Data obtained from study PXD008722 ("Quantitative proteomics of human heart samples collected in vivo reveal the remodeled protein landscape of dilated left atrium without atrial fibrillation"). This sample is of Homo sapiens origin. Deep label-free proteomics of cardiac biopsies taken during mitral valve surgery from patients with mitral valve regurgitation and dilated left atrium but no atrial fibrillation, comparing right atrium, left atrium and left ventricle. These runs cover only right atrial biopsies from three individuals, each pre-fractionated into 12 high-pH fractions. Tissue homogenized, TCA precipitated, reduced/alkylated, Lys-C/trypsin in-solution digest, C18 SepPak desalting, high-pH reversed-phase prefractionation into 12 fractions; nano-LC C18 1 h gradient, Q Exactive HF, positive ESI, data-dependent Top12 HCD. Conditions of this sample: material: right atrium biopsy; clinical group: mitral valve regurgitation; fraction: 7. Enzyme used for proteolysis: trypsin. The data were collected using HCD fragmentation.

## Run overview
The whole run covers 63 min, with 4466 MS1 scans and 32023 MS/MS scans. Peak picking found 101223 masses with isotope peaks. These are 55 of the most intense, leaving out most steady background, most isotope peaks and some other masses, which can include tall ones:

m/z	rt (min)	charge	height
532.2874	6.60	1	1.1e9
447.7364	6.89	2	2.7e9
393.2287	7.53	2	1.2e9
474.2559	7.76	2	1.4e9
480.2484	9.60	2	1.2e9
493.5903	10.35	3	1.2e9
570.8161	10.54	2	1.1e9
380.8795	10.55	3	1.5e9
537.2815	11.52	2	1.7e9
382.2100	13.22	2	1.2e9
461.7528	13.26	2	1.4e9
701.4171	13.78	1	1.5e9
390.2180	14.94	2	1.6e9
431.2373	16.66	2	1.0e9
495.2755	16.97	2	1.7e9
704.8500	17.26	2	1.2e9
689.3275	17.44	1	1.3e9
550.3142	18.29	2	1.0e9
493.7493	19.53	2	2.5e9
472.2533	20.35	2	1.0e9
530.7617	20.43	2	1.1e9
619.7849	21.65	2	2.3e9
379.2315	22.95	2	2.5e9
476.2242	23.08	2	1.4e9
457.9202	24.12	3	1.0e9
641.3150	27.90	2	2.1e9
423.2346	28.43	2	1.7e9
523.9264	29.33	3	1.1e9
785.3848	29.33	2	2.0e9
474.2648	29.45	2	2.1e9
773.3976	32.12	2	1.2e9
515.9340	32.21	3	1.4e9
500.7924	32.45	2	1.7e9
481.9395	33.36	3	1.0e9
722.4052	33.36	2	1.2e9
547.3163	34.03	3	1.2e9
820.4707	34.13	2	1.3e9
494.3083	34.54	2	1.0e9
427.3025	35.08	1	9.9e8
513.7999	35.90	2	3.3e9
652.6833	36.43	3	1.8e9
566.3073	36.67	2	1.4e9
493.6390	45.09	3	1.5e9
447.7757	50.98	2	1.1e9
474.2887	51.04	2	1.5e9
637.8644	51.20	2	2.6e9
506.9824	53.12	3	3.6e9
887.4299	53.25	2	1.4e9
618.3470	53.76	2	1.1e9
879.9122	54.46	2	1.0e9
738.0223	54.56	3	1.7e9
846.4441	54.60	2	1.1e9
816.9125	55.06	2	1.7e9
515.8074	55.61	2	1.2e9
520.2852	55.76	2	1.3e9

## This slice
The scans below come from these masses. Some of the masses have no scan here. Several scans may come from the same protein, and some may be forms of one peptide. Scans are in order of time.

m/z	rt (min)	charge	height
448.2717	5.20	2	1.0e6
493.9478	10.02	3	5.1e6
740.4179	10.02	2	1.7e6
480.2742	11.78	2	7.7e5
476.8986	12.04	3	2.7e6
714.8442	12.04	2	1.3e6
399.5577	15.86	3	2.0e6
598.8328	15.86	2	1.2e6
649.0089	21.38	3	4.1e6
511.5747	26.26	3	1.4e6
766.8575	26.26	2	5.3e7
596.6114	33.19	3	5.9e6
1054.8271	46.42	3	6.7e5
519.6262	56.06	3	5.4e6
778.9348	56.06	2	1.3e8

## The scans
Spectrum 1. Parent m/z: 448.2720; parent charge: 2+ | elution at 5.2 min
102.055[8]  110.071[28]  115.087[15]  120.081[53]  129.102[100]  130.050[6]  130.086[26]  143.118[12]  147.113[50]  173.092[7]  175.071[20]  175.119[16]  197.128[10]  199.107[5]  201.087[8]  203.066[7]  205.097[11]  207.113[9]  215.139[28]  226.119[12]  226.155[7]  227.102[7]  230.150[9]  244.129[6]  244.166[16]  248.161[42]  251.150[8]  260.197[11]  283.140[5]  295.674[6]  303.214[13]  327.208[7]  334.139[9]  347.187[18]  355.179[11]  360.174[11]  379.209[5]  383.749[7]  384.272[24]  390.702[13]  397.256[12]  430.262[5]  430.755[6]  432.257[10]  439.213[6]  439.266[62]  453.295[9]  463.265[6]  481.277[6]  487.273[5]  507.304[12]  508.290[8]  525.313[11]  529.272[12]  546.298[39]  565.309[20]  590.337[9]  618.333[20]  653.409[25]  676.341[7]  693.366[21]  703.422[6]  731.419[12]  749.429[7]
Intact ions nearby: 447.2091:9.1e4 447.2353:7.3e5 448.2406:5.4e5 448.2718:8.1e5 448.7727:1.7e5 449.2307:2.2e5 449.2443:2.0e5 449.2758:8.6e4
Ion assignments:
mz,ion
102.055,a1
110.071,immonium H
129.102,y1-18
130.086,y1-17
147.113,y1
215.139,a2
260.197,y2
327.208,y5^2+
379.209,QHL internal
383.749,y6^2+
397.256,y3
439.266,precursor-18^2+
481.277,b4-18
507.304,y4-18
508.290,y4-17
525.313,y4
618.333,b5-18
653.409,y5
731.419,b6-18
749.429,b6
Match: EIKQHLK - 0.99
Source protein: Nucleoporin p54 (NUP54, Q7Z3B4)

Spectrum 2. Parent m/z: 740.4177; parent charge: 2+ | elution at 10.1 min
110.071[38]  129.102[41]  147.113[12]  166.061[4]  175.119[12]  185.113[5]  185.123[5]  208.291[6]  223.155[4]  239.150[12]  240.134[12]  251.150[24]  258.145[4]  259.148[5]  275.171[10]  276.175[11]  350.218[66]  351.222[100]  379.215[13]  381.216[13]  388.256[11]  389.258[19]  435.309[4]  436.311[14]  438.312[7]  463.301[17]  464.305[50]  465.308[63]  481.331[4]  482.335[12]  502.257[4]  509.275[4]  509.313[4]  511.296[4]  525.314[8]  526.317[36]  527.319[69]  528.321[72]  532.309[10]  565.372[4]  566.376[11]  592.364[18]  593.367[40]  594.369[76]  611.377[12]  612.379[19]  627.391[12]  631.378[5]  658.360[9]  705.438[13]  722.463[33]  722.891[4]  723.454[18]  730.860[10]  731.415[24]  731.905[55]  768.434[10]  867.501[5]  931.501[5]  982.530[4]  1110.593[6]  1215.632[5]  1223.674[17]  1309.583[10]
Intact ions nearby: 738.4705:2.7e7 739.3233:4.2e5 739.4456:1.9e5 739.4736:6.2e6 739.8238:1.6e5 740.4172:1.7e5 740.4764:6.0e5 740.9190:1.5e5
Ion assignments:
mz,ion
110.071,immonium H
129.102,y1-18
147.113,y1
239.150,b2-18
240.134,b2-17
532.309,y5
631.378,y6
658.360,b12-18^2+
731.415,precursor-18^2+
731.905,precursor-17^2+
768.434,y7
867.501,y8
931.501,b8-17
982.530,y9
1110.593,y10
1223.674,y11
Match: QKLQDVHVAEGKK - 0.99
Source protein: Myosin light chain kinase, smooth muscle (MYLK, Q15746)

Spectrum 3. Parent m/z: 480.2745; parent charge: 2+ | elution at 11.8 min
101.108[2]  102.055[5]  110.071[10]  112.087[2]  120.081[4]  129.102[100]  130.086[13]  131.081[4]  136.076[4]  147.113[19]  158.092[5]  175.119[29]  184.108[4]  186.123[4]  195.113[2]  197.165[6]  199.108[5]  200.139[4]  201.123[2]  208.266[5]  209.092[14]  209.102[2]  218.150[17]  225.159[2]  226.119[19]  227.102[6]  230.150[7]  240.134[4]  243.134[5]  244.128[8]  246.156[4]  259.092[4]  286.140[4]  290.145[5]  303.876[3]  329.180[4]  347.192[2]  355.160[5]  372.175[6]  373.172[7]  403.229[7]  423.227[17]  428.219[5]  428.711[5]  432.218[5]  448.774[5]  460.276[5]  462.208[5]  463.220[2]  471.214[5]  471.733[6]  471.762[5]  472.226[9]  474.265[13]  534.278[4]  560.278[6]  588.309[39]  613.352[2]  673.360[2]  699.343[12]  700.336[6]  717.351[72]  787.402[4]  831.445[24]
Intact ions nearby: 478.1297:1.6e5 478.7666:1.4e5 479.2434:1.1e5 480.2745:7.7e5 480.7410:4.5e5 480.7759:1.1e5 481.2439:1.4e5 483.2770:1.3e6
Ion assignments:
mz,ion
101.108,a1
102.055,immonium E
129.102,y1-18
130.086,y1-17
147.113,y1
200.139,y2-18
201.123,y2-17
218.150,y2
225.159,b2-17
329.180,y3-18
347.192,y3
460.276,y4
471.762,precursor-17^2+
613.352,b5
831.445,y7
Match: KLEEIEAK - 0.99
Source protein: Ankyrin repeat domain-containing protein 17 (ANKRD17, O75179)

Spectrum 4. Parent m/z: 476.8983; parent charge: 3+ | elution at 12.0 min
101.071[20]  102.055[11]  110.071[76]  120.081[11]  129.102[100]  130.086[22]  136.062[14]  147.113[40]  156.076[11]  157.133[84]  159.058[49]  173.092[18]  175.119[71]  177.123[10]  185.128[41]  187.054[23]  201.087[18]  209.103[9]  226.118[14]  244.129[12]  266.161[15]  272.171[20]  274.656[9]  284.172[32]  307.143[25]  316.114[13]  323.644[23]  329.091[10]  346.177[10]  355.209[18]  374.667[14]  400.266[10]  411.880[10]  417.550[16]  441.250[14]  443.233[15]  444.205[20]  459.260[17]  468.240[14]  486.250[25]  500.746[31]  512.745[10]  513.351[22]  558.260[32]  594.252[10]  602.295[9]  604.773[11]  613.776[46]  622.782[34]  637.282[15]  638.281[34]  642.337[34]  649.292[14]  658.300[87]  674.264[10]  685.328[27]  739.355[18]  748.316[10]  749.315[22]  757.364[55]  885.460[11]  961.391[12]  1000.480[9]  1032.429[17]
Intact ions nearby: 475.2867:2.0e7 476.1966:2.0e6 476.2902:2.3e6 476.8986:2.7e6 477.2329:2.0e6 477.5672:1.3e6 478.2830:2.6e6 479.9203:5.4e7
Ion assignments:
mz,ion
102.055,immonium E
110.071,immonium H
129.102,y1-18
130.086,y1-17
147.113,y1
157.133,a2
173.092,AE-28 internal
185.128,b2
201.087,AE internal
209.103,AH internal
244.129,DK internal
266.161,y2-18
284.172,y2
316.114,AED internal
355.209,y3
443.233,y8^2+
468.240,y4-18
486.250,y4
500.746,y9^2+
558.260,y10^2+
613.776,y11-18^2+
622.782,y11^2+
642.337,y6
649.292,y12-18^2+
658.300,y12^2+
739.355,y7-18
757.364,y7
885.460,y8
1000.480,y9
Match: LAEDDKDGVMAHK - 0.99
Source protein: Ubiquitin carboxyl-terminal hydrolase 9X (USP9X, Q93008) (or a close relative)

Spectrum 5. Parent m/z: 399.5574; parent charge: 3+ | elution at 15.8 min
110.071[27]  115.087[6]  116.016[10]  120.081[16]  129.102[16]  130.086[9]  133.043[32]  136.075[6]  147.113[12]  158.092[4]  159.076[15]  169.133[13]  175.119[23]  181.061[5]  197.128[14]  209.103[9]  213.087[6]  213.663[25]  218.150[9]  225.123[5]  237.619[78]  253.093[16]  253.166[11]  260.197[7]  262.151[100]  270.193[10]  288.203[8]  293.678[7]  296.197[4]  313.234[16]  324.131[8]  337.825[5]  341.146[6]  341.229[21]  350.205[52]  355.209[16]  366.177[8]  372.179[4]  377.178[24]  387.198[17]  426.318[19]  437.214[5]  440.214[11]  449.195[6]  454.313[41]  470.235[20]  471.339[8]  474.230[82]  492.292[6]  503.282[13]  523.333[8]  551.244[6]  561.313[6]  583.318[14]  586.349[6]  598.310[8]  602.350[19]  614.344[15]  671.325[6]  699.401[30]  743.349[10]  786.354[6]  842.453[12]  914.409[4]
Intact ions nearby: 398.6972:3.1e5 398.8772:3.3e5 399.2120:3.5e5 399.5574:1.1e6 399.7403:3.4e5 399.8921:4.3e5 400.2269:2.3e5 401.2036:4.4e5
Ion assignments:
mz,ion
110.071,immonium H
129.102,y1-18
130.086,y1-17
133.043,immonium C(cam)
147.113,y1
218.150,y2
253.166,b2-17
270.193,b2
313.234,a3
324.131,DHA internal
341.229,b3
355.209,y3
366.177,LDH internal
372.179,y6^2+
426.318,a4
437.214,LDHA internal
454.313,b4
470.235,y4
583.318,y5
586.349,a5
614.344,b5
743.349,y6
842.453,b7
Match: LRAIC(+57.02)LDHAK - 0.99
Source protein: Ubiquitin carboxyl-terminal hydrolase 9X (USP9X, Q93008)
Probably mixed in: VPVNELK (2+), giving b2 197.128, y2 260.197, b3 296.197, y4 503.282, y5 602.350, y6 699.401

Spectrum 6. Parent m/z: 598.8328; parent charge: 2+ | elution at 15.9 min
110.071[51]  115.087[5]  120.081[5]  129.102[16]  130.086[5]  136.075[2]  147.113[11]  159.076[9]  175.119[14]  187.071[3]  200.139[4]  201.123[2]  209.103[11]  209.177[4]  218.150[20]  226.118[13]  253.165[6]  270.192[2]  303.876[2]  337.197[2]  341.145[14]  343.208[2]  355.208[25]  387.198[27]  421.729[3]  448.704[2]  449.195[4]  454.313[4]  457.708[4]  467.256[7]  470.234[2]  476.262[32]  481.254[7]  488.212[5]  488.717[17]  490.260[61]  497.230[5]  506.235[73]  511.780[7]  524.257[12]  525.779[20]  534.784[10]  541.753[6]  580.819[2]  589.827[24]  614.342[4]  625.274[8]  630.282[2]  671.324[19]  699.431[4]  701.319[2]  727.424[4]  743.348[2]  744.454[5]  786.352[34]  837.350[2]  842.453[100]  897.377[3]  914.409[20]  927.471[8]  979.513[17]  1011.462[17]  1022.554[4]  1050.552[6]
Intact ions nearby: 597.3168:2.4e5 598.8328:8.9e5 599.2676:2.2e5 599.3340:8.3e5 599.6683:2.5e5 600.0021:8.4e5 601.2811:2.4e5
Same neutral mass as scan 5, in a different charge state and at about the same time. Recurring here: scan 5's b4, b5, b7, y1, y2, y3, y4 and y6.
Ion assignments:
mz,ion
110.071,immonium H
129.102,y1-18
130.086,y1-17
147.113,y1
200.139,y2-18
201.123,y2-17
209.103,HA internal
218.150,y2
253.165,b2-17
270.192,b2
337.197,y3-18
355.208,y3
421.729,b7^2+
454.313,b4
470.234,y4
481.254,b8-18^2+
490.260,b8^2+
525.779,b9^2+
589.827,precursor-18^2+
614.342,b5
699.431,a6
727.424,b6
743.348,y6
842.453,b7
927.471,y8
979.513,b8
1022.554,a9
1050.552,b9
Match: LRAIC(+57.02)LDHAK - 0.99
Source protein: Ubiquitin carboxyl-terminal hydrolase 9X (USP9X, Q93008)
Probably mixed in: DAPQDFHPDR (2+), giving y1 175.119, b2 187.071, y3 387.198, y4 524.257, y5 671.324, y6 786.352, y7 914.409, y8 1011.462

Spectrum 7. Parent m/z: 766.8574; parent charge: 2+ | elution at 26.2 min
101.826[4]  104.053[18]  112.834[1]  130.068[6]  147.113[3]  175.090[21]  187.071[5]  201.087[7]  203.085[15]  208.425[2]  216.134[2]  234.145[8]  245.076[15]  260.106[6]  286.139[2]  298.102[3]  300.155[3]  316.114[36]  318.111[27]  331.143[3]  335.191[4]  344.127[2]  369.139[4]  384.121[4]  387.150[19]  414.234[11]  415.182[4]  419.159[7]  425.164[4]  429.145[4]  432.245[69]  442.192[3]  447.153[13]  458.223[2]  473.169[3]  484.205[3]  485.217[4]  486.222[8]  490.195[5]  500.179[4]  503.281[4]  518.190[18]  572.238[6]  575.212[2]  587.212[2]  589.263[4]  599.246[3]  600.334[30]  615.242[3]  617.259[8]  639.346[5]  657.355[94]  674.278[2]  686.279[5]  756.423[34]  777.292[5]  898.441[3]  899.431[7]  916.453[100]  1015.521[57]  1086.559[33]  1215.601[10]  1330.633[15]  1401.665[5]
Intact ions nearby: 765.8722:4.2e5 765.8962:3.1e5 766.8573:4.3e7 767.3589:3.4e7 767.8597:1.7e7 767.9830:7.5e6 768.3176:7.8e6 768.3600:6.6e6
Ion assignments:
mz,ion
104.053,immonium M
147.113,y1
175.090,a2
187.071,AD internal
201.087,EA internal
203.085,b2
216.134,y2-18
234.145,y2
245.076,DE internal
260.106,VC(+57.02) internal
286.139,PTS internal
298.102,ADE-18 internal
300.155,EAV internal
316.114,ADE internal
318.111,b3
331.143,AVC(+57.02) internal
335.191,y3
387.150,ADEA internal
414.234,y4-18
415.182,DEAV internal
419.159,a4
429.145,b4-18
432.245,y4
447.153,b4
490.195,a5
500.179,b5-18
503.281,y5
518.190,b5
589.263,a6
599.246,b6-18
600.334,y6
617.259,b6
639.346,y7-18
657.355,y7
756.423,y8
777.292,b7
898.441,y9-18
899.431,y9-17
916.453,y9
1015.521,y10
1086.559,y11
1215.601,y12
1330.633,y13
1401.665,y14
Match: MADEAVC(+57.02)VGPAPTSK - 0.99
Source protein: Propionyl-CoA carboxylase alpha chain, mitochondrial (PCCA, P05165)

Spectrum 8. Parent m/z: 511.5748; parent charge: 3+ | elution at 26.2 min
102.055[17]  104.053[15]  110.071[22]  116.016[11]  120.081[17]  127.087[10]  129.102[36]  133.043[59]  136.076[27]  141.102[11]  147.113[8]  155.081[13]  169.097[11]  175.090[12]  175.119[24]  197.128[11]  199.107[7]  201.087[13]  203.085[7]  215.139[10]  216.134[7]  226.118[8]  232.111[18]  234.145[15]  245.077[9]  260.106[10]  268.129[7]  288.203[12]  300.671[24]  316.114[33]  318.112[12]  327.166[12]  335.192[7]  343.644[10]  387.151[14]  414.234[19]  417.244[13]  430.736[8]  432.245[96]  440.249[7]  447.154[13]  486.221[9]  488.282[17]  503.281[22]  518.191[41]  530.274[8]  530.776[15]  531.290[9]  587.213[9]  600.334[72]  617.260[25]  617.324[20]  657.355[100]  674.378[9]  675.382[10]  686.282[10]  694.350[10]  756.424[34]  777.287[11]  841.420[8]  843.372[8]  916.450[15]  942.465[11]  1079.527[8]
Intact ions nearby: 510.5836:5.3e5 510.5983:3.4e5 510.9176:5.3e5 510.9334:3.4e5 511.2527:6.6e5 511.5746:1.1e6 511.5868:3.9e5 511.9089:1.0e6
The same neutral mass as scan 7, in a different charge state and at about the same time. Recurring here: scan 7's y2, y3, y4, y5, y6, y7, y8 and y9.
Ion assignments:
mz,ion
102.055,immonium E
104.053,immonium M
127.087,GP-28 internal
129.102,y1-18
133.043,immonium C(cam)
141.102,PA-28 internal
147.113,y1
155.081,GP internal
169.097,PA internal
175.090,a2
199.107,PT internal
201.087,EA internal
203.085,b2
216.134,y2-18
226.118,GPA internal
232.111,VC(+57.02)-28 internal
234.145,y2
245.077,DE internal
260.106,VC(+57.02) internal
300.671,y6^2+
316.114,ADE internal
318.112,b3
335.192,y3
387.151,ADEA internal
414.234,y4-18
432.245,y4
447.154,b4
503.281,y5
518.191,b5
600.334,y6
617.260,b6
657.355,y7
756.424,y8
777.287,b7
916.450,y9
Match: MADEAVC(+57.02)VGPAPTSK - 0.99
Source protein: Propionyl-CoA carboxylase alpha chain, mitochondrial (PCCA, P05165)

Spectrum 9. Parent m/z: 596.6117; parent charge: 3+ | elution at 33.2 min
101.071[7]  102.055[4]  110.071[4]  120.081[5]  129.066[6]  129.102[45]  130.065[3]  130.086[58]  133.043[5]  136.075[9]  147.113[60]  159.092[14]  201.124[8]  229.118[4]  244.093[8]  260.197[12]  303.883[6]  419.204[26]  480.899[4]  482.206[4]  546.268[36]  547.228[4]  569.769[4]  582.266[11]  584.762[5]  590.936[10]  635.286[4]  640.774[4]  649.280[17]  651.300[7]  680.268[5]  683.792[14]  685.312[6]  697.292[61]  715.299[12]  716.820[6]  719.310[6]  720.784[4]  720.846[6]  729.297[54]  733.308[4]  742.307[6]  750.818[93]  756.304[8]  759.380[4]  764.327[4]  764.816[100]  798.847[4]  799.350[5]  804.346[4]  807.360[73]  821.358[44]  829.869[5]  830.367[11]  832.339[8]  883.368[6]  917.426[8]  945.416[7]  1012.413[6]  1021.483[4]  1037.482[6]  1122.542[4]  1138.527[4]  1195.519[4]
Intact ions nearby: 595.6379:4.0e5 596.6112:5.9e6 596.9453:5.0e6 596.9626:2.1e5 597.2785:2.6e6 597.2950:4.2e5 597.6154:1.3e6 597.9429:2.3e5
Ion assignments:
mz,ion
102.055,immonium E
120.081,immonium F
129.102,y1-18
130.086,y1-17
133.043,immonium C(cam)
136.075,immonium Y
147.113,y1
159.092,immonium W
260.197,y2
419.204,b3
546.268,y8^2+
582.266,b4
584.762,b8^2+
590.936,precursor-17^3+
640.774,b9-17^2+
649.280,b9^2+
680.268,b5-17
685.312,y10^2+
697.292,b5
720.784,b10-17^2+
729.297,b10^2+
756.304,b11-17^2+
759.380,y6-17
764.816,b11^2+
807.360,y12-18^2+
821.358,b12^2+
883.368,b6
1012.413,b7
Match: RFDYDWEREC(+57.02)AIK - 0.99
Source protein: Ubiquitin carboxyl-terminal hydrolase 9X (USP9X, Q93008) (or a close relative)

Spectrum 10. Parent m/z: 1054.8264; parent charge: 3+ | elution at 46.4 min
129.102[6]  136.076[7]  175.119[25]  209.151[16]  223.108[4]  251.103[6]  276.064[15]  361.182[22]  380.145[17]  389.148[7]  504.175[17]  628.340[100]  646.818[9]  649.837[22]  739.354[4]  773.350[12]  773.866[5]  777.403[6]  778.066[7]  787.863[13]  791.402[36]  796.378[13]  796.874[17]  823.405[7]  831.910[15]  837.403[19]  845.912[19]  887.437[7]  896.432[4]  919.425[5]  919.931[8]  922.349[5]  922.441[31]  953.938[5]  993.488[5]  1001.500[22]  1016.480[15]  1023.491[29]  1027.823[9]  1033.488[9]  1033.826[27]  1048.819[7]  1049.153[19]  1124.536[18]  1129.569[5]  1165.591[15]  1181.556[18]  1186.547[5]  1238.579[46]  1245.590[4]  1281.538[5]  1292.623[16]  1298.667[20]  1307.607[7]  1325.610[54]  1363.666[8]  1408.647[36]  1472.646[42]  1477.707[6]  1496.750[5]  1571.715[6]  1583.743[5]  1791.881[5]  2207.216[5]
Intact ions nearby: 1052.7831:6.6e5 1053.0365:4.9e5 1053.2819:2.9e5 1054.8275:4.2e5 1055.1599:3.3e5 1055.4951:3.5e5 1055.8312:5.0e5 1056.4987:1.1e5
Ion assignments:
mz,ion
136.076,immonium Y
175.119,y1
276.064,b2
361.182,y3
389.148,b3
504.175,b4
628.340,y6
646.818,b10^2+
739.354,b12^2+
787.863,b13-17^2+
791.402,y7
796.378,b13^2+
796.874,b13^2+ 13C
837.403,b14-17^2+
845.912,b14^2+
919.425,b15^2+
919.931,b15^2+ 13C
922.441,y8
953.938,b16-18^2+
1016.480,b8
1023.491,y9
1033.488,precursor-64^3+
1033.826,precursor-64^3+ 13C
1048.819,precursor-18^3+
1049.153,precursor-17^3+
1124.536,y10
1129.569,b9
1181.556,y11
1238.579,y12
1292.623,b10
1307.607,y13-18
1325.610,y13
1363.666,b11
1408.647,y14-64
1472.646,y14
1477.707,b12
1571.715,y15
Match: C(+57.02)DIDIRKDLYANNVM(+15.99)SGGTTMYPGIADR - 0.99
Source protein: Actin, alpha skeletal muscle (ACTA1, P68133)

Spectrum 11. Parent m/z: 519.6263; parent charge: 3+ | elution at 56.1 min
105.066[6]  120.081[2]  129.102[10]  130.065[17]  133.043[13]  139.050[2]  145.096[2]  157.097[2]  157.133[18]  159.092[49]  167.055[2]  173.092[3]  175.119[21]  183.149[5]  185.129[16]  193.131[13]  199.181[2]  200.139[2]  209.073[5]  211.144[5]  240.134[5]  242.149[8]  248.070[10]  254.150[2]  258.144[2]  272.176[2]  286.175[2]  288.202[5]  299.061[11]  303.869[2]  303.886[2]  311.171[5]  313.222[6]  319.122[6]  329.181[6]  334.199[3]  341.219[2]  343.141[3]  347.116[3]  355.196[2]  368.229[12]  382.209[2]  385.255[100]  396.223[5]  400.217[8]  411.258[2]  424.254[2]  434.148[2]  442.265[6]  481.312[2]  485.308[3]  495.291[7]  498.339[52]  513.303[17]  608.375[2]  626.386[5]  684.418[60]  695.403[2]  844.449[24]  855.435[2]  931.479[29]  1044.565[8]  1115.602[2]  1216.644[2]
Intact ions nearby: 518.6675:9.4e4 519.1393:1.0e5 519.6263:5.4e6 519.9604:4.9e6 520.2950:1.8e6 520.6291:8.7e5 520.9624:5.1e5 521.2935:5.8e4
Ion assignments:
mz,ion
129.102,GV-28 internal
133.043,immonium C(cam)
145.096,TA-28 internal
157.097,GV internal
157.133,a2
159.092,immonium W
173.092,TA internal
175.119,y1
183.149,LP-28 internal
185.129,b2
193.131,y3^2+
211.144,LP internal
240.134,GVT-18 internal
242.149,b3
248.070,SC(+57.02) internal
258.144,GVT internal
286.175,TAL internal
288.202,y2
313.222,a4
319.122,C(+57.02)W-28 internal
329.181,AGVT internal
334.199,y5-17^2+
341.219,b4
347.116,C(+57.02)W internal
368.229,y3-17
385.255,y3
424.254,b5-18
434.148,SC(+57.02)W internal
442.265,b5
481.312,y4-17
485.308,a6
495.291,b6-18
498.339,y4
513.303,b6
608.375,b7-18
626.386,b7
684.418,y5
695.403,b8-18
844.449,y6
855.435,b9-18
931.479,y7
1044.565,y8
1115.602,y9
1216.644,y10
Match: LAGVTALSC(+57.02)WLPLR - 0.99
Source protein: Acyl-protein thioesterase 1 (LYPLA1, O75608)

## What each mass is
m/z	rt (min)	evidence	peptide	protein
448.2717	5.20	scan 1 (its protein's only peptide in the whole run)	EIKQHLK	NUP54 (rests on one peptide)
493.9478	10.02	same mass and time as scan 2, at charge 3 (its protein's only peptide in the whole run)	QKLQDVHVAEGKK	MYLK (rests on one peptide)
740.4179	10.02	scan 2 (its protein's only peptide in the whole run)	QKLQDVHVAEGKK	MYLK (rests on one peptide)
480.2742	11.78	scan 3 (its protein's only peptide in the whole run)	KLEEIEAK	ANKRD17 (rests on one peptide)
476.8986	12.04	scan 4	LAEDDKDGVMAHK	USP9X (or a close relative)
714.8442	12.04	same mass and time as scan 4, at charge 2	LAEDDKDGVMAHK	USP9X (or a close relative)
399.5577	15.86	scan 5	LRAIC(+57.02)LDHAK	USP9X
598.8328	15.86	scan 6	LRAIC(+57.02)LDHAK	USP9X
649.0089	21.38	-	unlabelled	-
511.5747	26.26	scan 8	MADEAVC(+57.02)VGPAPTSK	PCCA
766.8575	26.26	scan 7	MADEAVC(+57.02)VGPAPTSK	PCCA
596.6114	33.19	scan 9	RFDYDWEREC(+57.02)AIK	USP9X (or a close relative)
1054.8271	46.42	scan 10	C(+57.02)DIDIRKDLYANNVM(+15.99)SGGTTMYPGIADR	ACTA1
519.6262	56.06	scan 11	LAGVTALSC(+57.02)WLPLR	LYPLA1
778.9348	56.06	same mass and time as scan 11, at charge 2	LAGVTALSC(+57.02)WLPLR	LYPLA1

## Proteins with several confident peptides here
- Scans 4, 5, 6 and 9: 3 peptides of Ubiquitin carboxyl-terminal hydrolase 9X (USP9X, Q93008). These scans cover residues 494-506, 1057-1066 and 1799-1811 of its 2554 residues. 2 of the peptides could also come from a close relative.